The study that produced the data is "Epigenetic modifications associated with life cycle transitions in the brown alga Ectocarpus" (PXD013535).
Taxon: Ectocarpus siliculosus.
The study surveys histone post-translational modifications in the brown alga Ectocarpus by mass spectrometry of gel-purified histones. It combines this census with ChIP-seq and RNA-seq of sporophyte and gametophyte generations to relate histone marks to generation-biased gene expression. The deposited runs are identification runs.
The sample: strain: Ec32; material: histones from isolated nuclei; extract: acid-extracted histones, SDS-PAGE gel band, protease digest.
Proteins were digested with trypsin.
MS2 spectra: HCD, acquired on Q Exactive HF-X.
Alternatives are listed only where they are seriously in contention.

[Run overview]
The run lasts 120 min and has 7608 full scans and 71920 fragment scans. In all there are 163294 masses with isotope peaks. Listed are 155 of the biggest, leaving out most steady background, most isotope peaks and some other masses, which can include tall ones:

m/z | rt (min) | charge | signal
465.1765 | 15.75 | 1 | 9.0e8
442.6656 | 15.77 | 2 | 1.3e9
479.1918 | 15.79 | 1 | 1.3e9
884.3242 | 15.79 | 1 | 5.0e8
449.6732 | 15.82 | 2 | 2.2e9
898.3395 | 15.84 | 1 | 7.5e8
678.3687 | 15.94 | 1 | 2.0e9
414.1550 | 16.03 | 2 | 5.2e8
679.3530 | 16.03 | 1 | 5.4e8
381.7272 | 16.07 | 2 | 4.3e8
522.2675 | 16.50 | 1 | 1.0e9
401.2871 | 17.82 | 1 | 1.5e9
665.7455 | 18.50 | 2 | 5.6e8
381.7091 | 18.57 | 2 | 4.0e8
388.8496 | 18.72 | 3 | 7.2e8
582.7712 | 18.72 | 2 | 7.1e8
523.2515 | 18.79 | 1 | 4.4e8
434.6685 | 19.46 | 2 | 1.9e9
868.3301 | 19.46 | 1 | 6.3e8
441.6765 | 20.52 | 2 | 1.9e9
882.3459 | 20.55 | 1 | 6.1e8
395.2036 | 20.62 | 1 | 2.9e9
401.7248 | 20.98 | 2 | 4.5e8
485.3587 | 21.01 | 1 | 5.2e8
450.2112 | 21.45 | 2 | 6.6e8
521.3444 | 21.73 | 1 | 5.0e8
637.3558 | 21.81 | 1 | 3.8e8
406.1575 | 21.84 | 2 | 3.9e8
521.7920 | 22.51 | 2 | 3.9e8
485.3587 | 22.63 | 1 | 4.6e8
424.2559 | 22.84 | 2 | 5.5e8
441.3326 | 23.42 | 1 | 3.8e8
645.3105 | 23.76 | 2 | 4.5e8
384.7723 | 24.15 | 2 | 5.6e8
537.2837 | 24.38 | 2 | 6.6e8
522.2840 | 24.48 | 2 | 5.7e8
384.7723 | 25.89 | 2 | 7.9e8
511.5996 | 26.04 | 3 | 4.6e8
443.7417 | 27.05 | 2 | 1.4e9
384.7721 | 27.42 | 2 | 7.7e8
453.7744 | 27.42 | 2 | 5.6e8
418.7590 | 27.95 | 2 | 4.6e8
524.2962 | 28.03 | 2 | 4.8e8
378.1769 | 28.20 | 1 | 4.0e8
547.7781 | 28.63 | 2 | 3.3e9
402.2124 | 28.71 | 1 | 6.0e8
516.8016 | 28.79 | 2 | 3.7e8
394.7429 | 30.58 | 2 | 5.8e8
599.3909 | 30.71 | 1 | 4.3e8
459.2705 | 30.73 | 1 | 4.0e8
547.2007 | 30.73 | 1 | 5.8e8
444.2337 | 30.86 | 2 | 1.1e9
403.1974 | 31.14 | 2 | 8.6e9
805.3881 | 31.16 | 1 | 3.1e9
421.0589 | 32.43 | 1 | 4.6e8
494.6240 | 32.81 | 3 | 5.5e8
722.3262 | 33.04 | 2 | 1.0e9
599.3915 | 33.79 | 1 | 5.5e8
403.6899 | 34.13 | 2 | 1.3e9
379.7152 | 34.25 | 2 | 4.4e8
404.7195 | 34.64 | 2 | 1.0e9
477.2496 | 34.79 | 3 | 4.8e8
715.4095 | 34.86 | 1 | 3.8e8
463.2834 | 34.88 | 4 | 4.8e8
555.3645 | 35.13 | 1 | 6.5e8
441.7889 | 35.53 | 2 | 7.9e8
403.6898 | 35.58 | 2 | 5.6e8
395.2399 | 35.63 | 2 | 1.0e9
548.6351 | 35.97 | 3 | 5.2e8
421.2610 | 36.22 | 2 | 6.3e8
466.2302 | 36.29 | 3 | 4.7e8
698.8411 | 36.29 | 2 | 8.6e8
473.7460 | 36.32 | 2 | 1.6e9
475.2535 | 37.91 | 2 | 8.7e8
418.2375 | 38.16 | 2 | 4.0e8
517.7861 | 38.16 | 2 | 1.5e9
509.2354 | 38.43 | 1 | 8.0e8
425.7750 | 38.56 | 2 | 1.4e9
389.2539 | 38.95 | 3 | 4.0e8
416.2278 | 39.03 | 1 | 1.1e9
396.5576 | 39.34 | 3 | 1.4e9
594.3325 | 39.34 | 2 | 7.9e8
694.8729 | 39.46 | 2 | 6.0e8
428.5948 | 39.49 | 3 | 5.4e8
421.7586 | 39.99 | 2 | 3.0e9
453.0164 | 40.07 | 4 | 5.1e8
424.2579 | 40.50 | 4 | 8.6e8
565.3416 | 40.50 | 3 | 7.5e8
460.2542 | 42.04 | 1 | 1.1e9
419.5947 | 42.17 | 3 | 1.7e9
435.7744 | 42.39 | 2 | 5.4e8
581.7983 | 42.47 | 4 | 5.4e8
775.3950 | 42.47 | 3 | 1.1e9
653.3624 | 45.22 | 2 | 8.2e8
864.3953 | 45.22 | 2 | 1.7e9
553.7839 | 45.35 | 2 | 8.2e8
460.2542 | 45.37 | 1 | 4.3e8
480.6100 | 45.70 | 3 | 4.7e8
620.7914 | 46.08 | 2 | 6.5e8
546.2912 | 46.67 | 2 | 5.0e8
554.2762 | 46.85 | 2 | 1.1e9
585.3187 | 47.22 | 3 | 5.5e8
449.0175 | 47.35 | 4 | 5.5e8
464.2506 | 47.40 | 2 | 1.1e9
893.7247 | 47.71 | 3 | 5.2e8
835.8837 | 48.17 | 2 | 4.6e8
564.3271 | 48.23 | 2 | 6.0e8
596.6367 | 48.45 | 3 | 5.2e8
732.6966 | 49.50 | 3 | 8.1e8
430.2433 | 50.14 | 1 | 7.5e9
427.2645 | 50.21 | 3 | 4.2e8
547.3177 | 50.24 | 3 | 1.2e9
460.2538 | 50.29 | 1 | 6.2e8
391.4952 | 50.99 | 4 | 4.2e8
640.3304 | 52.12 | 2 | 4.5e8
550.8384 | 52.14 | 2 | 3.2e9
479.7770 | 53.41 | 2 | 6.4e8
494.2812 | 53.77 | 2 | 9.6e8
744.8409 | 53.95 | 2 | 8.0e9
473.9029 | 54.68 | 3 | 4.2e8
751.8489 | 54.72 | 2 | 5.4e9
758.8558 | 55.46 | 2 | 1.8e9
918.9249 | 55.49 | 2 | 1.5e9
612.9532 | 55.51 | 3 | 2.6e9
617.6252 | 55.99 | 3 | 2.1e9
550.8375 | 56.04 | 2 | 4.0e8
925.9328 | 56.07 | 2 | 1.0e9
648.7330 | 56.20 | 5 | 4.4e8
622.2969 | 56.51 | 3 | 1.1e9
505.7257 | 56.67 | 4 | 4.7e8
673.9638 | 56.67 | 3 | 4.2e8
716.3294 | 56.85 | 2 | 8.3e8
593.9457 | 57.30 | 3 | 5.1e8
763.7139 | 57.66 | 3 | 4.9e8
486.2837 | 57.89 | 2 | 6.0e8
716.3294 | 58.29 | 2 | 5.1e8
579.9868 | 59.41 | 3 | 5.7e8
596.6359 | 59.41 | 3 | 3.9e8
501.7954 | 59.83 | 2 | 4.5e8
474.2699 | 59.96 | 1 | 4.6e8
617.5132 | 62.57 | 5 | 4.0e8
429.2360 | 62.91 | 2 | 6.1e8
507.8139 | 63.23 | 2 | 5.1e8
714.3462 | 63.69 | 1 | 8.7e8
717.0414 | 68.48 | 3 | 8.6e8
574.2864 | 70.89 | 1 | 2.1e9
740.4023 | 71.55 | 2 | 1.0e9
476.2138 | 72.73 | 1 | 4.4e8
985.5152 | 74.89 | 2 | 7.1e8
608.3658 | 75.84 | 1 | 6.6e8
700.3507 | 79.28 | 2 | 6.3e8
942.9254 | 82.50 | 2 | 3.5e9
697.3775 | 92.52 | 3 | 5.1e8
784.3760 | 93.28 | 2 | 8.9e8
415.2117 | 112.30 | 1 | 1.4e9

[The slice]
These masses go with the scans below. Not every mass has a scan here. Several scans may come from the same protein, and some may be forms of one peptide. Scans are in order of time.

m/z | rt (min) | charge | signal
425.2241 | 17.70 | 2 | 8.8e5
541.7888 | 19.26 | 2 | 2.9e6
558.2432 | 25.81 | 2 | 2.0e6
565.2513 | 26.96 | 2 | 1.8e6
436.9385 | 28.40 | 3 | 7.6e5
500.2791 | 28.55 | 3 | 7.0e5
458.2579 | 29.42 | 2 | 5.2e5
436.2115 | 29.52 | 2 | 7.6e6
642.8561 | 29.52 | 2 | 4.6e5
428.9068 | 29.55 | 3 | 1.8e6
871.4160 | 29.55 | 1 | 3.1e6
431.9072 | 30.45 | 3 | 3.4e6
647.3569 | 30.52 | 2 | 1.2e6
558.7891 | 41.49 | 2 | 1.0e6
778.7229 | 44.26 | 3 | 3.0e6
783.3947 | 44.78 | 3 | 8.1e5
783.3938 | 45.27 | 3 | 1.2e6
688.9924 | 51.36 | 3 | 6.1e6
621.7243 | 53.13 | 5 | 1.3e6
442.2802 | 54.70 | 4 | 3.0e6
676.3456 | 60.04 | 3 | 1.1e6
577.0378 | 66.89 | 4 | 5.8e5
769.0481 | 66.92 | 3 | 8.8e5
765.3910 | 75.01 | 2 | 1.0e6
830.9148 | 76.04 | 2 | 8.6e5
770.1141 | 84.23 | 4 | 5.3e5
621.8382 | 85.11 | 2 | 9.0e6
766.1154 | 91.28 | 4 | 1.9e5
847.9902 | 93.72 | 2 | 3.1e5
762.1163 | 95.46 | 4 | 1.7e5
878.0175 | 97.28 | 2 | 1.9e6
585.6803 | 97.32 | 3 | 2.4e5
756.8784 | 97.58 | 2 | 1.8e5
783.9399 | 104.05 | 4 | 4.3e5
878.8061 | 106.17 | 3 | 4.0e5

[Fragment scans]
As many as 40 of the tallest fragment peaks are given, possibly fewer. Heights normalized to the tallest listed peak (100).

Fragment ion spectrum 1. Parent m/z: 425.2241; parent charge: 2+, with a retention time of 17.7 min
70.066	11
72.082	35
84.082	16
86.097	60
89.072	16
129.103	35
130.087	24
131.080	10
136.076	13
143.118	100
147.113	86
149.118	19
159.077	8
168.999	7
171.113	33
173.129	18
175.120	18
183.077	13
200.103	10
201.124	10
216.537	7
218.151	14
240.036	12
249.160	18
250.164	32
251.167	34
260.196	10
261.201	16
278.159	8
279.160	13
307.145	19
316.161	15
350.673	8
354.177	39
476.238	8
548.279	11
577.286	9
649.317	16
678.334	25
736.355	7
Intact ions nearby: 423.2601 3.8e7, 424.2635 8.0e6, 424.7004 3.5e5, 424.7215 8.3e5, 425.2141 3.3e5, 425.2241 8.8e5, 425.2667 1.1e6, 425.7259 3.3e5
Candidate sequences: {"AVTTEEAK at M+1": "highly likely"}
Identified fragments: 147.113 y1+ +K; 218.151 y2+ +A; 476.238 y4+ +EE; 577.286 y5+ +T; 678.334 y6+ +T; 171.113 b2+ +AV; 129.103 y1-H2O+; 130.087 y1-NH3+; 201.124 y2-NH3+; 143.118 a2+; 72.082 immonium V; 84.082 immonium K-NH3

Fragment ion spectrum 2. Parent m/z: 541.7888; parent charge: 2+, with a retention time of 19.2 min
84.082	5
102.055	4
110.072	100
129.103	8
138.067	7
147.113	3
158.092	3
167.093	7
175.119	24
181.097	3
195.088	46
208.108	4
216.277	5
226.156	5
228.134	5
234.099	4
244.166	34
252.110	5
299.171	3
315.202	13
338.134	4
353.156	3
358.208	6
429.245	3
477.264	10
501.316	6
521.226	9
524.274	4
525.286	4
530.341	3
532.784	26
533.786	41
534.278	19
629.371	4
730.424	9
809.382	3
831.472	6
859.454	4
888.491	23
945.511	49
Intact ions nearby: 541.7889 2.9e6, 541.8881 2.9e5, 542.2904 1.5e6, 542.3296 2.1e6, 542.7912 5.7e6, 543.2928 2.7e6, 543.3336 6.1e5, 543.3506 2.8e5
Candidate sequences: {"HGGTTQGVAVR": "almost certain"}
Source protein: Uncharacterized protein (Esi_0290_0028, D7FVH3)
Identified fragments: 175.119 y1+ +R; 501.316 y5+; 629.371 y6+ +Q; 730.424 y7+ +T; 831.472 y8+ +T; 888.491 y9+ +G; 945.511 y10+ +G; 195.088 b2+ +HG; 252.110 b3+ +G; 353.156 b4+ +T; 809.382 b9+; 158.092 y1-NH3+; 234.099 b3-H2O+; 167.093 a2+; 532.784 p-H2O++; 228.134 GVA internal; 110.072 immonium H

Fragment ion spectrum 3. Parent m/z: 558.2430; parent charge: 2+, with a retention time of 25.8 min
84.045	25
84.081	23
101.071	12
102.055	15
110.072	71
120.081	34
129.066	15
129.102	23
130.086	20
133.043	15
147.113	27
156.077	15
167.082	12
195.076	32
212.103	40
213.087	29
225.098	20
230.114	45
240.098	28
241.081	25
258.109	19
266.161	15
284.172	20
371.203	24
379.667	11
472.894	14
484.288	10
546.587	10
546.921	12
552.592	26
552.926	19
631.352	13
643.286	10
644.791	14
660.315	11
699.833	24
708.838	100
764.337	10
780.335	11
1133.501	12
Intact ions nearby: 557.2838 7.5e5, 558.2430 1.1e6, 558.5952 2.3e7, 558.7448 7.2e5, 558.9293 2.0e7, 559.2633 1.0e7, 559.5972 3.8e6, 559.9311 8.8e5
Candidate sequences: {"TSFGTEGC[+57.0215]TR": "about even"}
Source protein: Uncharacterized protein (Esi_0082_0016, D8LTG8), if the peptide is right
Identified fragments: 780.335 y7+; 84.045 immonium E-H2O; 102.055 immonium E; 120.081 immonium F; 133.043 immonium C(cam)

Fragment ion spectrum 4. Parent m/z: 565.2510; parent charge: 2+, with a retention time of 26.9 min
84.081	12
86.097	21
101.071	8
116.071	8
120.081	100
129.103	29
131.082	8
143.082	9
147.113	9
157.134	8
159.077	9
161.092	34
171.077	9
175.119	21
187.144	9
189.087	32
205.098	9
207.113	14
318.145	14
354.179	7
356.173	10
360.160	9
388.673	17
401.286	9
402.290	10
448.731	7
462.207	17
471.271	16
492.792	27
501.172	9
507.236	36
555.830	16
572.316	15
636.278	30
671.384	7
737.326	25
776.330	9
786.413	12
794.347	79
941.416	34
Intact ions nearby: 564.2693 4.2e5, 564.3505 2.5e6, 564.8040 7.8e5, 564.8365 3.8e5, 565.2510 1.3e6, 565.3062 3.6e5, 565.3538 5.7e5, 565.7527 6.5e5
Candidate sequences: {"TSFGTEGC[+57.0215]TR[+14.0157]": "almost certain"}
Source protein: Uncharacterized protein (Esi_0082_0016, D8LTG8)
Identified fragments: 507.236 y4+; 636.278 y5+ +E; 737.326 y6+ +T; 794.347 y7+ +G; 941.416 y8+ +F; 189.087 b2+ +TS; 360.160 y6-H2O++; 776.330 y7-H2O+; 388.673 y7-H2O++; 462.207 y8-H2O++; 171.077 b2-H2O+; 318.145 b3-H2O+; 161.092 a2+; 131.082 GT-CO internal; 159.077 GT internal; 205.098 FG internal; 120.081 immonium F
Probable co-eluting peptide: ITQDVTPAQR/2 at m/z 564.80, with 175.119 y1+; 471.271 y4+; 572.316 y5+; 671.384 y6+; 786.413 y7+

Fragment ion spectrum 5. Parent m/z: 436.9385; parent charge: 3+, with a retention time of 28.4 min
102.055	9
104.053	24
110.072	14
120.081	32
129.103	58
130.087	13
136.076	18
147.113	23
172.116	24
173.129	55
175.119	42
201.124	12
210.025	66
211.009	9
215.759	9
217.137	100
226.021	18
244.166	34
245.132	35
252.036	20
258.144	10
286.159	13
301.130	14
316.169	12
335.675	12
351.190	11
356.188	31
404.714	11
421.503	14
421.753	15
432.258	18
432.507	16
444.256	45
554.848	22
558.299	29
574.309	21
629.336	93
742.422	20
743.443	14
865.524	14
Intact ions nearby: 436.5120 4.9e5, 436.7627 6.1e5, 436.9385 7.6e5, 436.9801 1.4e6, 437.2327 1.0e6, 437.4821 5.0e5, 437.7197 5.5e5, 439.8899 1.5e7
Candidate sequences: {"TVERPAAIKVPK": "highly likely"}
Source protein: proteasome endopeptidase complex (Esi_0232_0007, D7FSE0)
Identified fragments: 147.113 y1+ +K; 244.166 y2+ +P; 554.848 y10++; 201.124 b2+ +TV; 129.103 y1-H2O+; 130.087 y1-NH3+; 173.129 a2+; 102.055 immonium E

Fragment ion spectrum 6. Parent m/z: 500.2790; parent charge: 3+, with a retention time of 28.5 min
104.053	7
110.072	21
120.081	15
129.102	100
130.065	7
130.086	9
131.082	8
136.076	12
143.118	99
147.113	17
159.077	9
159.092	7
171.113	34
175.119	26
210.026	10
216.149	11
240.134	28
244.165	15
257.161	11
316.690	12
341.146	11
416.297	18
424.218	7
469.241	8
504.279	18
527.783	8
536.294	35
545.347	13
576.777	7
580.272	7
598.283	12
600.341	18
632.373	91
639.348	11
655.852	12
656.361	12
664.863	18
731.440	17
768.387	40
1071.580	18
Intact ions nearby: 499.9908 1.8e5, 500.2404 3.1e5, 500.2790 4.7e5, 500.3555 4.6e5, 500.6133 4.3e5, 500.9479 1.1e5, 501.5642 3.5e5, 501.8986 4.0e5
Candidate sequences: {"GLEKPNEVSELRK": "almost certain"}
Source protein: proteasome endopeptidase complex (Esi_0232_0007, D7FSE0)
Identified fragments: 147.113 y1+ +K; 416.297 y3+ +LR; 545.347 y4+ +E; 632.373 y5+ +S; 316.690 y5++; 731.440 y6+ +V; 1071.580 y9+ +PNE; 536.294 y9++; 600.341 y10++ +K; 664.863 y11++ +E; 171.113 b2+ +GL; 639.348 b6+; 768.387 b7+ +E; 129.102 y1-H2O+; 130.086 y1-NH3+; 527.783 y9-NH3++; 655.852 y11-H2O++; 143.118 a2+; 341.146 PNE internal; 469.241 EKPN internal

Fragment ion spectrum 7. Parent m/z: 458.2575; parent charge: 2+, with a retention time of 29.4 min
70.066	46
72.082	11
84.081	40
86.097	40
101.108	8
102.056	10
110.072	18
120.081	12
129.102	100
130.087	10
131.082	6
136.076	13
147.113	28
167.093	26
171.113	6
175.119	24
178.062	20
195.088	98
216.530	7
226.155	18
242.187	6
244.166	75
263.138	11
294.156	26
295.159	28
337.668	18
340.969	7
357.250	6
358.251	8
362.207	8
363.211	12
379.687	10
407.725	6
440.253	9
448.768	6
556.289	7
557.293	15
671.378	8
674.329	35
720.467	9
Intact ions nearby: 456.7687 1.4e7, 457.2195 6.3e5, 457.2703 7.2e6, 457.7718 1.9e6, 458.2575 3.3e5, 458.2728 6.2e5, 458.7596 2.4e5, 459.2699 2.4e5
Candidate sequences: {"KLPELC[+57.0215]R": "more likely than not"}
Source protein: ER membrane protein complex subunit 2 (Esi_0024_0075, D8LJ58), if the peptide is right
Identified fragments: 175.119 y1+ +R; 674.329 y5+; 337.668 y5++; 242.187 b2+ +KL; 101.108 a1+; 70.066 immonium P; 84.081 immonium K-NH3; 86.097 immonium L/I; 102.056 immonium E

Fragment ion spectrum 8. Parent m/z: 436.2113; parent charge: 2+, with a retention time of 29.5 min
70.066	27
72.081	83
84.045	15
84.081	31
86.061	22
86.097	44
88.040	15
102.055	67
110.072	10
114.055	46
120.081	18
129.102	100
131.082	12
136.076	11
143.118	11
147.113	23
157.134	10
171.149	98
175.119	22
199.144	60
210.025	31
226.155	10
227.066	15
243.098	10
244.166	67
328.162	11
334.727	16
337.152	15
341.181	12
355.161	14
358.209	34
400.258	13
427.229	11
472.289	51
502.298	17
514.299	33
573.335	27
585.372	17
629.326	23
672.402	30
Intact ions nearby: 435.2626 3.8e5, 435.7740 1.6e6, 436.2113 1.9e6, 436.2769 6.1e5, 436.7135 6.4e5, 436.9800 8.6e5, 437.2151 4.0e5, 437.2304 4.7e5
Candidate sequences: {"[+42.0106]-AEDGVNPK": "almost certain"}
Source protein: Ribosomal protein eL8/eL30/eS12/Gadd45 domain-containing protein (Esi_0047_0121, D7G2C5)
Identified fragments: 147.113 y1+ +K; 244.166 y2+ +P; 358.209 y3+ +N; 514.299 y5+ +GV; 629.326 y6+ +D; 114.055 b1+ +[+42.0106]-A; 243.098 b2+ +E; 129.102 y1-H2O+; 226.155 y2-H2O+; 341.181 y3-NH3+; 86.061 a1+; 70.066 immonium P; 72.081 immonium V; 84.045 immonium E-H2O; 84.081 immonium K-NH3; 88.040 immonium D; 102.055 immonium E

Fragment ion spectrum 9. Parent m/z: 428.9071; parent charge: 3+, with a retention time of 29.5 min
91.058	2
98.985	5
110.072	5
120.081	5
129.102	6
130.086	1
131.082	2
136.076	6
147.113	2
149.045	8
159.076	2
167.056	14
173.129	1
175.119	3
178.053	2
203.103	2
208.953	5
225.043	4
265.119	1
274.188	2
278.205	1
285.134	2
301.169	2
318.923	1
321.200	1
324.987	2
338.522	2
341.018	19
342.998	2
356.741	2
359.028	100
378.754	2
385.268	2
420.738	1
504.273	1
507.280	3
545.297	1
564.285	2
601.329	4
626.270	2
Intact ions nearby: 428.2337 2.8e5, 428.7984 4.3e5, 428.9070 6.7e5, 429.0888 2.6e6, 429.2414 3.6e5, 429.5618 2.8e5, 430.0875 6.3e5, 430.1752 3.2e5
Candidate sequences: {"ASLHFKPTEVR": "highly likely"}
Source protein: Pyrophosphate-dependent phosphofructose kinase (Esi_0437_0013, D7G165)
Identified fragments: 175.119 y1+ +R; 274.188 y2+ +V; 504.273 y4+ +TE; 601.329 y5+ +P; 301.169 y5++; 507.280 y8++ +HFK; 338.522 y8+++; 159.076 b2+ +AS; 131.082 a2+; 110.072 immonium H; 120.081 immonium F

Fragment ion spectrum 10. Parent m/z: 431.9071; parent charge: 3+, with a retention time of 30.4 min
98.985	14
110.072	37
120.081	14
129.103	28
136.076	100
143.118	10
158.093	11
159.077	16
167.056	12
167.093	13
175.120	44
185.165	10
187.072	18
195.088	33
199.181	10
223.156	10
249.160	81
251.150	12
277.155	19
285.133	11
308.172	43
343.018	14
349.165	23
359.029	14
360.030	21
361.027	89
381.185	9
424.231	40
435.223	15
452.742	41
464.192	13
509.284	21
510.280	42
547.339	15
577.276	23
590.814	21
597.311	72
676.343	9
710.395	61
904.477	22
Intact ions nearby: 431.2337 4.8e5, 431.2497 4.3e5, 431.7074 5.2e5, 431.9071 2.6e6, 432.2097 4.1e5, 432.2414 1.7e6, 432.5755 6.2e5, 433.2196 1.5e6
Candidate sequences: {"IYIGHLSPHTR": "almost certain"}
Source protein: Arginine/serine-rich splicing factor 6 (Esi_0327_0029, D7FXG5)
Identified fragments: 175.120 y1+ +R; 510.280 y4+ +PHT; 597.311 y5+ +S; 710.395 y6+ +L; 424.231 y7++ +H; 904.477 y8+ +G; 452.742 y8++; 509.284 y9++ +I; 590.814 y10++ +Y; 277.155 b2+ +IY; 158.093 y1-NH3+; 249.160 a2+; 167.093 GH-CO internal; 195.088 GH internal; 223.156 HL-CO internal; 251.150 HL internal; 308.172 IGH internal; 110.072 immonium H; 136.076 immonium Y

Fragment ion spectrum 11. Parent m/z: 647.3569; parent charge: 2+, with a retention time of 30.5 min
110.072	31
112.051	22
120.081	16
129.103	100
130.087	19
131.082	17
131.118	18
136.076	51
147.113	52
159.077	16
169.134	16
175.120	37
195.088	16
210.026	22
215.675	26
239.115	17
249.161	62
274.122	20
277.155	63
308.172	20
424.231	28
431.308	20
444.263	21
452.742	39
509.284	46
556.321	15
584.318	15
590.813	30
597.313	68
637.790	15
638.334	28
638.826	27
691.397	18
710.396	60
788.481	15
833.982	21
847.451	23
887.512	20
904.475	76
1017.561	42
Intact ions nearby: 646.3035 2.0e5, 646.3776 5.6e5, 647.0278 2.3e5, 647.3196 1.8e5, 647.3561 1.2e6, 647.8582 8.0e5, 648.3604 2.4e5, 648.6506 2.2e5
Same neutral mass as scan 10, in a different charge state and at about the same time. Recurring here: that scan's y1+, y5+, y6+, y7++, y8+, y8++, y9++ and y10++.
Candidate sequences: {"IYIGHLSPHTR": "almost certain"}
Source protein: Arginine/serine-rich splicing factor 6 (Esi_0327_0029, D7FXG5)
Identified fragments: 175.120 y1+ +R; 597.313 y5+; 710.396 y6+ +L; 847.451 y7+ +H; 424.231 y7++; 904.475 y8+ +G; 452.742 y8++; 1017.561 y9+ +I; 509.284 y9++; 590.813 y10++ +Y; 277.155 b2+ +IY; 584.318 b5+ +IGH; 249.161 a2+; 195.088 GH internal; 239.115 HT internal; 308.172 IGH internal; 110.072 immonium H; 136.076 immonium Y

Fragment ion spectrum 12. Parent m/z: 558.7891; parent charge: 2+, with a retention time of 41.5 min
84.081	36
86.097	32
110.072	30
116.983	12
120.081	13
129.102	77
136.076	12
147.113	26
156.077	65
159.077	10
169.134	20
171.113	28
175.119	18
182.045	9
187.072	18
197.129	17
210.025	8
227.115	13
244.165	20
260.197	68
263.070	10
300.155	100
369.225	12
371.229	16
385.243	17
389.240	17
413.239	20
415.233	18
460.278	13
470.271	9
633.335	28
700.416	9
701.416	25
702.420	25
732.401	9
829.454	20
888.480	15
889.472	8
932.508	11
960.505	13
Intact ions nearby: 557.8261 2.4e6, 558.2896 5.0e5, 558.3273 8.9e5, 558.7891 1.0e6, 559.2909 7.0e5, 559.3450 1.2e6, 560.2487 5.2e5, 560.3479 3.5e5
Candidate sequences: {"DM[+15.9949]NVAVAGVPK": "highly likely"}
Source protein: Pyrophosphate-dependent phosphofructose kinase (Esi_0437_0013, D7G165)
Identified fragments: 147.113 y1+ +K; 244.165 y2+ +P; 263.070 b2+ +DM[+15.9949]; 129.102 y1-H2O+; 84.081 immonium K-NH3

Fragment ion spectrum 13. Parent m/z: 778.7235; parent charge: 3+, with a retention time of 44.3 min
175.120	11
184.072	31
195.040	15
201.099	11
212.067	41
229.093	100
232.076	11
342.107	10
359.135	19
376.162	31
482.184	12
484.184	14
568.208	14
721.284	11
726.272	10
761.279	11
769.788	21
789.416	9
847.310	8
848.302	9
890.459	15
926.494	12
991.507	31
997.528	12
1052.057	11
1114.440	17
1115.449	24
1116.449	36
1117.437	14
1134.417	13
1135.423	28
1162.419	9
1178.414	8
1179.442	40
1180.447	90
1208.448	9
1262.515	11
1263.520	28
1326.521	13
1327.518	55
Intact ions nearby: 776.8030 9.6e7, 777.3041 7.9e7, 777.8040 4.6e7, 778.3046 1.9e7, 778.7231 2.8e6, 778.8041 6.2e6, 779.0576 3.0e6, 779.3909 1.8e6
Candidate sequences: {"AC[+57.0215]GVSRPVVAC[+57.0215]SVTTNEASQLK": "highly likely"}
Source protein: Ribosomal protein eL8/eL30/eS12/Gadd45 domain-containing protein (Esi_0047_0121, D7G2C5)
Identified fragments: 789.416 y7+; 890.459 y8+ +T; 991.507 y9+ +T; 1052.057 y20++; 232.076 b2+ +AC[+57.0215]; 926.494 b9+; 997.528 b10+ +A

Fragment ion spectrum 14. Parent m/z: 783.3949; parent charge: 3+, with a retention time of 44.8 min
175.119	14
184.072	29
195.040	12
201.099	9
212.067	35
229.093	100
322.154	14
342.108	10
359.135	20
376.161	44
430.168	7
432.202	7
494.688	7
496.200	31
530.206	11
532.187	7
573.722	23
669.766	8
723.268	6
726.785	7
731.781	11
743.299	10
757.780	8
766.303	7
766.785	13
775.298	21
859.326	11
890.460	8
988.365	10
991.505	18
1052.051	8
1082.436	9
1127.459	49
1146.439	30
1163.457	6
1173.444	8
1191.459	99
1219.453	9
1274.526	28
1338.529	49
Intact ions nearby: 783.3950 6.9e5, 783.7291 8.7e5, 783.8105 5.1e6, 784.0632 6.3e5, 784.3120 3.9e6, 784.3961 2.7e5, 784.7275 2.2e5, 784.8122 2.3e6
Candidate sequences: {"AC[+57.0215]GVSR[+14.0157]PVVAC[+57.0215]SVTTNEASQLK": "about even"}
Source protein: Ribosomal protein eL8/eL30/eS12/Gadd45 domain-containing protein (Esi_0047_0121, D7G2C5), if the peptide is right
Identified fragments: 890.460 y8+; 991.505 y9+ +T

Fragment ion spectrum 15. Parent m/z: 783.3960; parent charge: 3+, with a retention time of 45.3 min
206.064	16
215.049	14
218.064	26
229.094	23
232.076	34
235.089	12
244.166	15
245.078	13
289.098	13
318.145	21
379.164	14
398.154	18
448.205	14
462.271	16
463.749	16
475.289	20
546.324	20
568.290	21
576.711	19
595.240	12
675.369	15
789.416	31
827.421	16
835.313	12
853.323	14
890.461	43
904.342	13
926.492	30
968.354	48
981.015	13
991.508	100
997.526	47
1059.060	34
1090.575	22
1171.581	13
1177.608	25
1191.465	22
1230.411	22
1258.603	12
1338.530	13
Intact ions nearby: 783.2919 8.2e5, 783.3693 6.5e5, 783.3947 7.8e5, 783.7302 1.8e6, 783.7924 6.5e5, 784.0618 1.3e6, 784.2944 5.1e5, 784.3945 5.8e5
Against scan 13, the neutral mass is about 14.02 Da heavier. The peaks in common include scan 13's b2+, y7+, y8+ and y9+. Shifted by that mass, divided by the ion's charge: that scan's y20++ to 1059.060.
Candidate sequences: {"AC[+57.0215]GVSR[+14.0157]PVVAC[+57.0215]SVTTNEASQLK": "almost certain"}
Source protein: Ribosomal protein eL8/eL30/eS12/Gadd45 domain-containing protein (Esi_0047_0121, D7G2C5)
Identified fragments: 475.289 y4+; 546.324 y5+ +A; 675.369 y6+ +E; 789.416 y7+ +N; 890.461 y8+ +T; 991.508 y9+ +T; 1090.575 y10+ +V; 1177.608 y11+ +S; 981.015 y18++; 1059.060 y20++ +GV; 232.076 b2+ +AC[+57.0215]; 289.098 b3+ +G; 1171.581 b11+; 1258.603 b12+ +S

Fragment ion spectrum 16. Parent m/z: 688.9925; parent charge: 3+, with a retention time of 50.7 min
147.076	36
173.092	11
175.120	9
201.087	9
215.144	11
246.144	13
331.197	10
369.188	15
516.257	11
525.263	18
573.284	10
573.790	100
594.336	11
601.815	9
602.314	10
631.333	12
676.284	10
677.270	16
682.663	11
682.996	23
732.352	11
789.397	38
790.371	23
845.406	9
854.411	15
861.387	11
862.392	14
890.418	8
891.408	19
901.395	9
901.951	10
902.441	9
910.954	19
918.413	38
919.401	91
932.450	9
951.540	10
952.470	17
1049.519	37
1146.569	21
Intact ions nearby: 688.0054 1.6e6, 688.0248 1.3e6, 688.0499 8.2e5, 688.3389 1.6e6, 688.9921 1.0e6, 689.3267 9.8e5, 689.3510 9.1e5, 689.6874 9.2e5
Candidate sequences: unidentified

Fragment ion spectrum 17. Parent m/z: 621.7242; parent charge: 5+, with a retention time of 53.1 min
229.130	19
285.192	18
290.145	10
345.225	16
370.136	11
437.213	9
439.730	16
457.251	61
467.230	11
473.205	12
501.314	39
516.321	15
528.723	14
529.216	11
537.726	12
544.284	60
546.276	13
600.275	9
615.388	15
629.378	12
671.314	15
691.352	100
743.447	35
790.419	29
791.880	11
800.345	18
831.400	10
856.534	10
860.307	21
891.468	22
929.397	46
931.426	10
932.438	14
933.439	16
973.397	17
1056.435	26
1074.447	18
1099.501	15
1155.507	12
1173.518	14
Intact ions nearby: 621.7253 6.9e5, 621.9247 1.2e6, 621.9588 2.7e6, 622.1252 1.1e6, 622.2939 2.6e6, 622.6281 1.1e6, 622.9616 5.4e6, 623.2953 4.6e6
Candidate sequences: {"HTKLPWDPSLYEDVQAK[+14.0157]HGGTTQGVAVR": "about even"}
Source protein: Uncharacterized protein (Esi_0290_0028, D7FVH3), if the peptide is right
Identified fragments: 345.225 y3+ +AVR; 501.314 y5+ +GV; 629.378 y6+ +Q; 439.730 b7++; 791.880 b13++
Probable co-eluting peptide: DSNYDHQITVFSPQGR/3 at m/z 621.96, with 457.251 y4+; 544.284 y5+; 691.352 y6+; 790.419 y7+; 891.468 y8+; 973.397 b8+; 1074.447 b9+; 1173.518 b10+

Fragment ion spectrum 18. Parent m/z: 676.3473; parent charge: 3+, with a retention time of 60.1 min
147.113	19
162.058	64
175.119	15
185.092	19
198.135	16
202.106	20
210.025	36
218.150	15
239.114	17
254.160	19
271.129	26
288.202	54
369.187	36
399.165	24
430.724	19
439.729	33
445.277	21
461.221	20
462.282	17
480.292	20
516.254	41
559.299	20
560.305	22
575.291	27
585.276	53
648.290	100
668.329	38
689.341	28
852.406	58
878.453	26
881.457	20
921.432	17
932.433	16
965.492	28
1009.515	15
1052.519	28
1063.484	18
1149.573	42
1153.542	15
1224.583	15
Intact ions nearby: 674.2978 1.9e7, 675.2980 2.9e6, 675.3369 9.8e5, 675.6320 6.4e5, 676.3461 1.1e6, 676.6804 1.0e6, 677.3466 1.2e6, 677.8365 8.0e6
Candidate sequences: {"HTKLPWDPSLYEDVQAK": "almost certain"}
Source protein: Uncharacterized protein (Esi_0290_0028, D7FVH3)
Identified fragments: 147.113 y1+ +K; 218.150 y2+ +A; 445.277 y4+ +VQ; 560.305 y5+ +D; 689.341 y6+ +E; 852.406 y7+ +Y; 965.492 y8+ +L; 1052.519 y9+ +S; 1149.573 y10+ +P; 575.291 y10++; 239.114 b2+ +HT; 480.292 b4+ +KL; 878.453 b7+ +PWD; 439.729 b7++; 462.282 b4-H2O+; 430.724 b7-H2O++; 399.165 PWD internal

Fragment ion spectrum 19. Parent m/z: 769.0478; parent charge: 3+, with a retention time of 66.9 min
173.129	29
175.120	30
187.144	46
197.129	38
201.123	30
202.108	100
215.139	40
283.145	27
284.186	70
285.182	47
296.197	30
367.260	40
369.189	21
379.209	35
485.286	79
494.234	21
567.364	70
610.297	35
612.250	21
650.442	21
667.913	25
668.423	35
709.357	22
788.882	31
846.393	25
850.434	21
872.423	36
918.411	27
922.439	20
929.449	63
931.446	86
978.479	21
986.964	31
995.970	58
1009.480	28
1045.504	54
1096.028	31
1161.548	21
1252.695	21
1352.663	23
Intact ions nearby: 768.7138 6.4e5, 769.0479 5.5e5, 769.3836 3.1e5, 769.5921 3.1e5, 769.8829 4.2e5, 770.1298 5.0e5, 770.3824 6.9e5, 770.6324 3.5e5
Candidate sequences: {"ITVEGLDSHTSWQDLKDFGR at M+1": "almost certain"}
Source protein: Arginine/serine-rich splicing factor 6 (Esi_0327_0029, D7FXG5)
Identified fragments: 175.120 y1+ +R; 379.209 y3+ +FG; 494.234 y4+ +D; 1352.663 y11+; 788.882 y13++ +SH; 846.393 y14++ +D; 931.446 y16++ +GL; 995.970 y17++ +E; 1045.504 y18++ +V; 1096.028 y19++ +T; 215.139 b2+ +IT; 922.439 y16-H2O++; 986.964 y17-H2O++; 197.129 b2-H2O+; 296.197 b3-H2O+; 187.144 a2+; 173.129 TV-CO internal; 201.123 TV internal

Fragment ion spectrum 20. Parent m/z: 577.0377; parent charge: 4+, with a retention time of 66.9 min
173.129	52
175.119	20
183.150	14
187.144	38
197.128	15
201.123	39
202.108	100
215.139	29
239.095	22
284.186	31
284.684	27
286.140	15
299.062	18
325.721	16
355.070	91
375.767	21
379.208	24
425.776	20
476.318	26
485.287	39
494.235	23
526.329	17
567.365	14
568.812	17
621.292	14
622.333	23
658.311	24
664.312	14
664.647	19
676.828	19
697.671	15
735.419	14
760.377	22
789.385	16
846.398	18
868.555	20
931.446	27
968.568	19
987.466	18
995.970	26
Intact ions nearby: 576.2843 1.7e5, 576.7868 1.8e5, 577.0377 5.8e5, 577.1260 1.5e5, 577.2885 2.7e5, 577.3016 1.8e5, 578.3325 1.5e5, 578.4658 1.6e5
Candidate sequences: {"ITVEGLDSHTSWQDLKDFGR at M+1": "almost certain"}
Source protein: Arginine/serine-rich splicing factor 6 (Esi_0327_0029, D7FXG5)
Identified fragments: 175.119 y1+ +R; 379.208 y3+ +FG; 494.235 y4+ +D; 622.333 y5+ +K; 735.419 y6+ +L; 676.828 y11++; 846.398 y14++ +DSH; 931.446 y16++ +GL; 621.292 y16+++; 995.970 y17++ +E; 664.312 y17+++; 215.139 b2+ +IT; 987.466 y17-NH3++; 197.128 b2-H2O+; 187.144 a2+; 286.140 VEG internal; 664.647 y17+++ M+1

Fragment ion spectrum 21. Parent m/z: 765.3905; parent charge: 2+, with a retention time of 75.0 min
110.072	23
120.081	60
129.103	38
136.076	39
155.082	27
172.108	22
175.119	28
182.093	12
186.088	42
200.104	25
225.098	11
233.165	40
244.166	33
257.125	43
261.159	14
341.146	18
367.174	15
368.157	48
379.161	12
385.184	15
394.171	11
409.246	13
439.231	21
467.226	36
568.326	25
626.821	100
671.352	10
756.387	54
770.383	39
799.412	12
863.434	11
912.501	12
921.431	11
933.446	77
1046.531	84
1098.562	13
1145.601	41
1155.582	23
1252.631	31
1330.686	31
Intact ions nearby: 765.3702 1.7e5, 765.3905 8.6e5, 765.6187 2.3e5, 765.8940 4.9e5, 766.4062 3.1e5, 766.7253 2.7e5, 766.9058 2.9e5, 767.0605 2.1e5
Candidate sequences: {"QAGQVLYSDVFFR": "almost certain"}
Source protein: Arginine/serine-rich splicing factor 6 (Esi_0327_0029, D7FXG5)
Identified fragments: 175.119 y1+ +R; 568.326 y4+ +VFF; 770.383 y6+ +SD; 933.446 y7+ +Y; 467.226 y7++; 1046.531 y8+ +L; 1145.601 y9+ +V; 1330.686 y11+ +GQ; 200.104 b2+ +QA; 257.125 b3+ +G; 385.184 b4+ +Q; 182.093 b2-H2O+; 367.174 b4-H2O+; 368.157 b4-NH3+; 172.108 a2+; 756.387 p-H2O++; 186.088 GQ internal; 120.081 immonium F; 136.076 immonium Y

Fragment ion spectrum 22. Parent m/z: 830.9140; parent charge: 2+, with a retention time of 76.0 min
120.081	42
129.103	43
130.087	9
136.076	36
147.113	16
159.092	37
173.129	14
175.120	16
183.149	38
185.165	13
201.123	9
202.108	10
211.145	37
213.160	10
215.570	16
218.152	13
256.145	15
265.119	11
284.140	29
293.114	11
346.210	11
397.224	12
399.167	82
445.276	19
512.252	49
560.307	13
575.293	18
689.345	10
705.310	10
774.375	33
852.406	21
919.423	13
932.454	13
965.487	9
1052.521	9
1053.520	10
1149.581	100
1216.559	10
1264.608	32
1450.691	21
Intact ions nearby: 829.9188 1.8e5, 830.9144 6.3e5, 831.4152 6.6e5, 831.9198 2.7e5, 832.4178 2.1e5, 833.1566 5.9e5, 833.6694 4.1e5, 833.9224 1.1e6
Relative to scan 18, this peptide measures about 366.21 Da lighter. Shared peaks include that scan's y4+, y5+, y6+, y7+, y8+, y9+, y10+ and y10++. Shifted by that mass: scan 18's b7+ to 512.252 (b4+ here).
Candidate sequences: {"LPWDPSLYEDVQAK": "almost certain"}
Source protein: Uncharacterized protein (Esi_0290_0028, D7FVH3)
Identified fragments: 147.113 y1+ +K; 218.152 y2+ +A; 346.210 y3+ +Q; 445.276 y4+ +V; 560.307 y5+ +D; 689.345 y6+ +E; 852.406 y7+ +Y; 965.487 y8+ +L; 1052.521 y9+ +S; 1149.581 y10+ +P; 575.293 y10++; 1264.608 y11+ +D; 1450.691 y12+ +W; 774.375 y13++ +P; 211.145 b2+ +LP; 397.224 b3+ +W; 512.252 b4+ +D; 1216.559 b10+; 129.103 y1-H2O+; 130.087 y1-NH3+; 201.123 y2-NH3+; 183.149 a2+; 256.145 PW-CO internal; 265.119 YE-CO internal; 284.140 PW internal; 293.114 YE internal; 399.167 PWD internal; 705.310 PSLYED internal; 136.076 immonium Y; 159.092 immonium W; 1053.520 y9+ M+1

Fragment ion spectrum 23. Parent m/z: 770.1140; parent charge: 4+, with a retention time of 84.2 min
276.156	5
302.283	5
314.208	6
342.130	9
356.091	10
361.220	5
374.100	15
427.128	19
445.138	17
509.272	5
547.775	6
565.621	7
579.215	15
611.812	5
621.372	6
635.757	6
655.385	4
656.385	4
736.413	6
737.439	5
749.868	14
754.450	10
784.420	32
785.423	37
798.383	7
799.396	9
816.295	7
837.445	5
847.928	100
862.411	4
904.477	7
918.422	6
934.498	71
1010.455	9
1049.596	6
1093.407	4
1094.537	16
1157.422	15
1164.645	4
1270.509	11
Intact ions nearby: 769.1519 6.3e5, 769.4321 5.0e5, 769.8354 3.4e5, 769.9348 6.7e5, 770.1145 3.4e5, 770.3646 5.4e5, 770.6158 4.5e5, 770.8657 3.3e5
Candidate sequences: {"YRDM[+15.9949]M[+15.9949]SPEDIIPVFEGVFVASSDERR": "highly likely"}
Source protein: Uncharacterized protein (Esi_0082_0016, D8LTG8)
Identified fragments: 611.812 y11++; 749.868 y13++ +FE; 799.396 y14++ +V; 847.928 y15++ +P; 565.621 y15+++; 904.477 y16++ +I; 816.295 b6+; 1157.422 b9+ +PED; 579.215 b9++; 1270.509 b10+ +I; 635.757 b10++; 342.130 PED internal
Probable co-eluting peptide: TVLLGGGGVPPGSAVSGL/2 at m/z 769.43, with 276.156 y3+; 314.208 b3+; 754.450 b9+; 784.420 y9+

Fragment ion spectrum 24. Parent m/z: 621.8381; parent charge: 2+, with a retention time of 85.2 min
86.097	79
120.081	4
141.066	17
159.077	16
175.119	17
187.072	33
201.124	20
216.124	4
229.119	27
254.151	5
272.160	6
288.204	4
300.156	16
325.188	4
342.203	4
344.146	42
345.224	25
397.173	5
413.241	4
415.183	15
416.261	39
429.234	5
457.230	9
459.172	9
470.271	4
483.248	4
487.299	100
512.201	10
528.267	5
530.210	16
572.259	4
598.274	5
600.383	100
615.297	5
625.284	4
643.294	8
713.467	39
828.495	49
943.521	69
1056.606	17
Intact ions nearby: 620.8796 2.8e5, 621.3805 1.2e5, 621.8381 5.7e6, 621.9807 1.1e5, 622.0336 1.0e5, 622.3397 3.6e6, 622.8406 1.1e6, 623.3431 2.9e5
Candidate sequences: {"ADLDDLLAAGLR": "almost certain"}
Source protein: Uncharacterized protein (Esi_0290_0028, D7FVH3)
Identified fragments: 175.119 y1+ +R; 288.204 y2+ +L; 345.224 y3+ +G; 416.261 y4+ +A; 487.299 y5+ +A; 600.383 y6+ +L; 713.467 y7+ +L; 828.495 y8+ +D; 943.521 y9+ +D; 1056.606 y10+ +L; 187.072 b2+ +AD; 300.156 b3+ +L; 415.183 b4+ +D; 530.210 b5+ +D; 643.294 b6+ +L; 470.271 y5-NH3+; 397.173 b4-H2O+; 512.201 b5-H2O+; 625.284 b6-H2O+; 159.077 a2+; 272.160 a3+; 615.297 a6+; 201.124 DL-CO internal; 229.119 DL internal; 342.203 DLL internal; 344.146 DLD internal; 413.241 DLLA internal; 457.230 LDDL internal; 459.172 DLDD internal; 86.097 immonium L/I

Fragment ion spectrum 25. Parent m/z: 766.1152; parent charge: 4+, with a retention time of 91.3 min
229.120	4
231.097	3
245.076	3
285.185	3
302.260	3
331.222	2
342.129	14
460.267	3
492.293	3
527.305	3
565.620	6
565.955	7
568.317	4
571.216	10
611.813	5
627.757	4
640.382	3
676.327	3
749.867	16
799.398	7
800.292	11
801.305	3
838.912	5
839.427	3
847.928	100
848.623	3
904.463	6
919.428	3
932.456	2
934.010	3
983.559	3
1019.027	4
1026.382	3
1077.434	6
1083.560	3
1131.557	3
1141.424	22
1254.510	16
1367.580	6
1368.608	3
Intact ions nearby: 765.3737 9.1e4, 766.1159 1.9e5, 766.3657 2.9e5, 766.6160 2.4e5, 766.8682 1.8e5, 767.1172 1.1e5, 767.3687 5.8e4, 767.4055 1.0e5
Candidate sequences: {"YRDMM[+15.9949]SPEDIIPVFEGVFVASSDERR": "about even", "YRDM[+15.9949]MSPEDIIPVFEGVFVASSDERR": "about even"}
These differ only in where the modification sits.
Source protein: Uncharacterized protein (Esi_0082_0016, D8LTG8)
Identified fragments (top candidate): 331.222 y2+ +RR; 460.267 y3+ +E; 611.813 y11++; 676.327 y12++ +E; 749.867 y13++ +F; 799.398 y14++ +V; 847.928 y15++ +P; 565.620 y15+++; 904.463 y16++ +I; 1131.557 y20++; 800.292 b6+; 1026.382 b8+ +PE; 1141.424 b9+ +D; 571.216 b9++; 1254.510 b10+ +I; 627.757 b10++; 1367.580 b11+ +I; 838.912 y15-H2O++; 839.427 y15-NH3++; 245.076 ED internal; 342.129 PED internal; 565.955 y15+++ M+1

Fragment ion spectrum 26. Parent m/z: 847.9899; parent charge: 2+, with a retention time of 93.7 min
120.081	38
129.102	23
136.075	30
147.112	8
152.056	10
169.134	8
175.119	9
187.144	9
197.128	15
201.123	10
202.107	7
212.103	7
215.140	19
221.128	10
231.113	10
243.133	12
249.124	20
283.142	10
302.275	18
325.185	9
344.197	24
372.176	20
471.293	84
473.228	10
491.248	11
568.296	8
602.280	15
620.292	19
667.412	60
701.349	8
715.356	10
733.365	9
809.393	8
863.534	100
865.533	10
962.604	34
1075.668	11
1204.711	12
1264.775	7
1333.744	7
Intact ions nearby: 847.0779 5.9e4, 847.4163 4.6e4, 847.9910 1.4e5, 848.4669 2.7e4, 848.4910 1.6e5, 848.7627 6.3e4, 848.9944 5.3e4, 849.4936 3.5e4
Candidate sequences: {"FTIEEIVPVPVPNLK": "almost certain"}
Source protein: Pyrophosphate-dependent phosphofructose kinase (Esi_0437_0013, D7G165)
Identified fragments: 147.112 y1+ +K; 471.293 y4+ +PNL; 667.412 y6+ +PV; 863.534 y8+ +PV; 962.604 y9+ +V; 1075.668 y10+ +I; 1204.711 y11+ +E; 249.124 b2+ +FT; 491.248 b4+ +IE; 620.292 b5+ +E; 733.365 b6+ +I; 129.102 y1-H2O+; 231.113 b2-H2O+; 344.197 b3-H2O+; 602.280 b5-H2O+; 715.356 b6-H2O+; 221.128 a2+; 169.134 VP-CO internal; 187.144 TI-CO internal; 197.128 VP internal; 212.103 PN internal; 215.140 TI internal; 243.133 IE internal; 325.185 PNL internal; 372.176 IEE internal; 120.081 immonium F

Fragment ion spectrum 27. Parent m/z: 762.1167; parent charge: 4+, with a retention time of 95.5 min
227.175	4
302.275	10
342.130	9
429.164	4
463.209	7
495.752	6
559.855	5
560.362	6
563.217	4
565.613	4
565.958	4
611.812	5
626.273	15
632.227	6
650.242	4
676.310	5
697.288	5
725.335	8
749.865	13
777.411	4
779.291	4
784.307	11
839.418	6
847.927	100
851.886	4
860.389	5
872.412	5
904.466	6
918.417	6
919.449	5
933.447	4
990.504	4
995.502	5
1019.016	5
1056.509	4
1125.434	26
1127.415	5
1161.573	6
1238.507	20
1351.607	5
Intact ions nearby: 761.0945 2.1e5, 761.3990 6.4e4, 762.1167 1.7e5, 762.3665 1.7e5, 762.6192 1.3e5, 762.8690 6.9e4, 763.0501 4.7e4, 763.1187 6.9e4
Compared with scan 23, the neutral mass is about 31.99 Da lighter. The peaks in common include that scan's y11++, y13++, y15++, y15+++ and y16++. Moved by the same mass, divided by the ion's charge: that scan's b6+ to 784.307, b9+ to 1125.434, b9++ to 563.217, b10+ to 1238.507.
Candidate sequences: {"YRDMMSPEDIIPVFEGVFVASSDERR": "highly likely"}
Source protein: Uncharacterized protein (Esi_0082_0016, D8LTG8)
Identified fragments: 919.449 y8+; 611.812 y11++ +GVF; 749.865 y13++ +FE; 847.927 y15++ +PV; 565.613 y15+++; 904.466 y16++ +I; 697.288 b5+; 784.307 b6+ +S; 1125.434 b9+ +PED; 563.217 b9++; 1238.507 b10+ +I; 1351.607 b11+ +I; 676.310 b11++; 839.418 y15-NH3++; 227.175 II internal; 342.130 PED internal

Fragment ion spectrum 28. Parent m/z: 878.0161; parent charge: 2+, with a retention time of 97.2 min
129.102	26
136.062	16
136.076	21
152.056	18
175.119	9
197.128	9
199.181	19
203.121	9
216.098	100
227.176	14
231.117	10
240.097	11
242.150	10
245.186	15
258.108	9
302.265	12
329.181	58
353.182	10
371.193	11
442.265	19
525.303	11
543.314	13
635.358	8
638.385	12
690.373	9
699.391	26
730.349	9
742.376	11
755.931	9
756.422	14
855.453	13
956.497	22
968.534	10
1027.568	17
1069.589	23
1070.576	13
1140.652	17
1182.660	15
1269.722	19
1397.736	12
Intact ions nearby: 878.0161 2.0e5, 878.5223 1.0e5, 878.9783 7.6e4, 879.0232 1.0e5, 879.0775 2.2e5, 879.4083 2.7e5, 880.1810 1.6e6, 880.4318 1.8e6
Candidate sequences: {"SQIITLKDQIEQLLI": "almost certain"}
Source protein: Ribosomal protein eL8/eL30/eS12/Gadd45 domain-containing protein (Esi_0047_0121, D7G2C5)
Identified fragments: 245.186 y2+ +LI; 216.098 b2+ +SQ; 329.181 b3+ +I; 442.265 b4+ +I; 543.314 b5+ +T; 1027.568 b9+; 1140.652 b10+ +I; 1269.722 b11+ +E; 635.358 b11++; 1397.736 b12+ +Q; 699.391 b12++; 755.931 b13++ +L; 227.176 y2-H2O+; 525.303 b5-H2O+; 638.385 b6-H2O+; 690.373 b12-H2O++; 240.097 EQ-H2O internal; 242.150 QI internal; 258.108 EQ internal; 353.182 QIE-H2O internal; 371.193 QIE internal

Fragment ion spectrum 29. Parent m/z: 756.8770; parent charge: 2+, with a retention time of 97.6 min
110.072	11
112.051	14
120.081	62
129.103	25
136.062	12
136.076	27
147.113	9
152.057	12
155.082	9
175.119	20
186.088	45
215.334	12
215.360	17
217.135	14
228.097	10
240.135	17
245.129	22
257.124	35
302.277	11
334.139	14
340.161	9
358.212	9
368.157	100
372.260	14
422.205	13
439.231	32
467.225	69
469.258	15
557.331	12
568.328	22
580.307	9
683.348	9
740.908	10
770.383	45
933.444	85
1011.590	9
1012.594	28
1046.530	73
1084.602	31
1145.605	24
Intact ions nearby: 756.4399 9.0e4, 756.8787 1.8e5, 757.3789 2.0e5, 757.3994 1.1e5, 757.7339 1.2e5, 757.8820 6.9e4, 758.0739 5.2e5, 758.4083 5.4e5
Relative to scan 21, this peptide measures about 17.03 Da lighter. Shared peaks include that scan's y1+, y4+, y6+, y7+, y8+ and y9+. Shifted by that mass: that scan's b4+ to 368.157.
Candidate sequences: {"[-17.0265]-QAGQVLYSDVFFR": "almost certain"}
Source protein: Arginine/serine-rich splicing factor 6 (Esi_0327_0029, D7FXG5)
Identified fragments: 175.119 y1+ +R; 469.258 y3+ +FF; 568.328 y4+ +V; 683.348 y5+ +D; 770.383 y6+ +S; 933.444 y7+ +Y; 1046.530 y8+ +L; 1145.605 y9+ +V; 368.157 b4+; 467.225 b5+ +V; 580.307 b6+ +L; 155.082 a2+; 340.161 a4+; 439.231 a5+; 186.088 GQ internal; 257.124 AGQ internal; 120.081 immonium F; 136.076 immonium Y

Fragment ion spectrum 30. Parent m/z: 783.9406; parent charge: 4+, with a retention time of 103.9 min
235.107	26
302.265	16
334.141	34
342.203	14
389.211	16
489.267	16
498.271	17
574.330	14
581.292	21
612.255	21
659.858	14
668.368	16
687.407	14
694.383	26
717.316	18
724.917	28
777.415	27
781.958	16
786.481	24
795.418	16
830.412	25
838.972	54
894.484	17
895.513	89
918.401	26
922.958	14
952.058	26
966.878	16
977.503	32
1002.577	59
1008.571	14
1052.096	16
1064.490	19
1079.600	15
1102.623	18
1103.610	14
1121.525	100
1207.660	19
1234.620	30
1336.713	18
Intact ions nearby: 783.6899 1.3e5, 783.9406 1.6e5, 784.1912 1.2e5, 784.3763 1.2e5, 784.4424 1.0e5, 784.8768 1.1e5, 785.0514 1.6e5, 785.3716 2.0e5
Candidate sequences: {"AYPLTGPDLTVTILDLIQQASNYKQLKK at M+1": "highly likely"}
Source protein: Ribosomal protein eL8/eL30/eS12/Gadd45 domain-containing protein (Esi_0047_0121, D7G2C5)
Identified fragments: 1008.571 y8+; 1079.600 y9+ +A; 1207.660 y10+ +Q; 668.368 y11++ +Q; 724.917 y12++ +I; 838.972 y14++ +DL; 895.513 y15++ +L; 952.058 y16++ +I; 1002.577 y17++ +T; 1052.096 y18++ +V; 1102.623 y19++ +T; 235.107 b2+ +AY; 659.858 y11-NH3++; 342.203 ILD internal; 581.292 PLTGPD internal

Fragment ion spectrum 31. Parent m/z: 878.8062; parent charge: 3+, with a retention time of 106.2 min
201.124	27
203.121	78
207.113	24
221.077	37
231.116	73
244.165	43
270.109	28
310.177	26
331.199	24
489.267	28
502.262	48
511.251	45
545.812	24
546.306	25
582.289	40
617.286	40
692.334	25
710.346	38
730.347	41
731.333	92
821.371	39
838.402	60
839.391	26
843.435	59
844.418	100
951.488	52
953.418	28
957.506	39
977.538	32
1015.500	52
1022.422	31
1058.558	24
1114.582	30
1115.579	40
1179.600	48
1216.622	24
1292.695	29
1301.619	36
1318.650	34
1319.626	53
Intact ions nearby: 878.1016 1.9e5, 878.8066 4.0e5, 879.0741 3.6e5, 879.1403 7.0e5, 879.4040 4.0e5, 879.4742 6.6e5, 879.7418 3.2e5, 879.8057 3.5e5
Candidate sequences: {"AYPLTGPDLTVTILDLIQQASNYK": "highly likely"}
Source protein: Ribosomal protein eL8/eL30/eS12/Gadd45 domain-containing protein (Esi_0047_0121, D7G2C5)
Identified fragments: 310.177 y2+ +YK; 511.251 y4+ +SN; 582.289 y5+ +A; 710.346 y6+ +Q; 838.402 y7+ +Q; 951.488 y8+ +I; 1179.600 y10+ +DL; 1292.695 y11+ +L; 692.334 y6-H2O+; 821.371 y7-NH3+; 207.113 a2+; 270.109 GPD internal

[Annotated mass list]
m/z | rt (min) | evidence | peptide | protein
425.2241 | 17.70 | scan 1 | AVTTEEAK at M+1 | -
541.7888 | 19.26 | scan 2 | HGGTTQGVAVR | Uncharacterized protein (D7FVH3)
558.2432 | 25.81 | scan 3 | TSFGTEGC[+57.0215]TR (uncertain) | Uncharacterized protein (D8LTG8), if the peptide is right
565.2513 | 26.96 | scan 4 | TSFGTEGC[+57.0215]TR[+14.0157] | Uncharacterized protein (D8LTG8)
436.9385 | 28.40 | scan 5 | TVERPAAIKVPK | proteasome endopeptidase complex (D7FSE0)
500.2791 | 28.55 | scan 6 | GLEKPNEVSELRK | proteasome endopeptidase complex (D7FSE0)
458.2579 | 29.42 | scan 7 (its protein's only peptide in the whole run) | KLPELC[+57.0215]R (uncertain) | ER membrane protein complex subunit 2 (D8LJ58), if the peptide is right (rests on one peptide)
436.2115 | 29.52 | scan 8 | [+42.0106]-AEDGVNPK | Ribosomal protein eL8/eL30/eS12/Gadd45 domain-containing protein (D7G2C5)
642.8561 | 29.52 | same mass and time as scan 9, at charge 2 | ASLHFKPTEVR | Pyrophosphate-dependent phosphofructose kinase (D7G165)
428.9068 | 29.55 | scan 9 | ASLHFKPTEVR | Pyrophosphate-dependent phosphofructose kinase (D7G165)
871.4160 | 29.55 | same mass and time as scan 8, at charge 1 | [+42.0106]-AEDGVNPK | Ribosomal protein eL8/eL30/eS12/Gadd45 domain-containing protein (D7G2C5)
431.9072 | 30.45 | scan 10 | IYIGHLSPHTR | Arginine/serine-rich splicing factor 6 (D7FXG5)
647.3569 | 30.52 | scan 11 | IYIGHLSPHTR | Arginine/serine-rich splicing factor 6 (D7FXG5)
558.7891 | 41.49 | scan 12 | DM[+15.9949]NVAVAGVPK | Pyrophosphate-dependent phosphofructose kinase (D7G165)
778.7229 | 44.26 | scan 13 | AC[+57.0215]GVSRPVVAC[+57.0215]SVTTNEASQLK | Ribosomal protein eL8/eL30/eS12/Gadd45 domain-containing protein (D7G2C5)
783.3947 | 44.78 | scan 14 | AC[+57.0215]GVSR[+14.0157]PVVAC[+57.0215]SVTTNEASQLK (uncertain) | Ribosomal protein eL8/eL30/eS12/Gadd45 domain-containing protein (D7G2C5), if the peptide is right
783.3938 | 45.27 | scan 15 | AC[+57.0215]GVSR[+14.0157]PVVAC[+57.0215]SVTTNEASQLK | Ribosomal protein eL8/eL30/eS12/Gadd45 domain-containing protein (D7G2C5)
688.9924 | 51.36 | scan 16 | unlabelled | -
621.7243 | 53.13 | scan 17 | HTKLPWDPSLYEDVQAK[+14.0157]HGGTTQGVAVR (uncertain) | Uncharacterized protein (D7FVH3), if the peptide is right
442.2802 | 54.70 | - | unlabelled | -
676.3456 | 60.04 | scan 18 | HTKLPWDPSLYEDVQAK | Uncharacterized protein (D7FVH3)
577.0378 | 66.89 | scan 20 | ITVEGLDSHTSWQDLKDFGR at M+1 | Arginine/serine-rich splicing factor 6 (D7FXG5)
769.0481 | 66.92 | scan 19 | ITVEGLDSHTSWQDLKDFGR at M+1 | Arginine/serine-rich splicing factor 6 (D7FXG5)
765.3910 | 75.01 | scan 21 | QAGQVLYSDVFFR | Arginine/serine-rich splicing factor 6 (D7FXG5)
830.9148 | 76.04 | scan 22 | LPWDPSLYEDVQAK | Uncharacterized protein (D7FVH3)
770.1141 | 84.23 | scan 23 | YRDM[+15.9949]M[+15.9949]SPEDIIPVFEGVFVASSDERR | Uncharacterized protein (D8LTG8)
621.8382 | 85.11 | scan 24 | ADLDDLLAAGLR | Uncharacterized protein (D7FVH3)
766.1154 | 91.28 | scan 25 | YRDMM[+15.9949]SPEDIIPVFEGVFVASSDERR (site uncertain) | Uncharacterized protein (D8LTG8)
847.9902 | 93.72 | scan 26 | FTIEEIVPVPVPNLK | Pyrophosphate-dependent phosphofructose kinase (D7G165)
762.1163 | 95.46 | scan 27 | YRDMMSPEDIIPVFEGVFVASSDERR | Uncharacterized protein (D8LTG8)
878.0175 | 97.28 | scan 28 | SQIITLKDQIEQLLI | Ribosomal protein eL8/eL30/eS12/Gadd45 domain-containing protein (D7G2C5)
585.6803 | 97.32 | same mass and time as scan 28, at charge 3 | SQIITLKDQIEQLLI | Ribosomal protein eL8/eL30/eS12/Gadd45 domain-containing protein (D7G2C5)
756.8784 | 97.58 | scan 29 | [-17.0265]-QAGQVLYSDVFFR | Arginine/serine-rich splicing factor 6 (D7FXG5)
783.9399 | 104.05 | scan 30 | AYPLTGPDLTVTILDLIQQASNYKQLKK at M+1 | Ribosomal protein eL8/eL30/eS12/Gadd45 domain-containing protein (D7G2C5)
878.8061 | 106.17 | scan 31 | AYPLTGPDLTVTILDLIQQASNYK | Ribosomal protein eL8/eL30/eS12/Gadd45 domain-containing protein (D7G2C5)

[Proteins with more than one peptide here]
- Scans 2, 18, 22 and 24: 4 peptides of Uncharacterized protein (Esi_0290_0028, D7FVH3). These scans cover residues 9-36 and 51-62 of its 66 residues. Scan 17 may belong here too.
- Scans 4, 23, 25 and 27: 2 peptides of Uncharacterized protein (Esi_0082_0016, D8LTG8). These scans cover residues 52-87 of its 627 residues. Scan 3 may belong here too.
- Scans 5 and 6: 2 peptides of proteasome endopeptidase complex (Esi_0232_0007, D7FSE0). These scans cover residues 255-279 of its 307 residues.
- Scans 8, 13, 15, 28, 30 and 31: 5 peptides of Ribosomal protein eL8/eL30/eS12/Gadd45 domain-containing protein (Esi_0047_0121, D7G2C5). These scans cover residues 2-37 and 92-128 of its 128 residues. Scan 14 may belong here too.
- Scans 9, 12 and 26: 3 peptides of Pyrophosphate-dependent phosphofructose kinase (Esi_0437_0013, D7G165). These scans cover residues 180-194, 252-262 and 378-388 of its 549 residues.
- Scans 10, 11, 19, 20, 21 and 29: 3 peptides of Arginine/serine-rich splicing factor 6 (Esi_0327_0029, D7FXG5). These scans cover residues 5-15 and 90-122 of its 235 residues.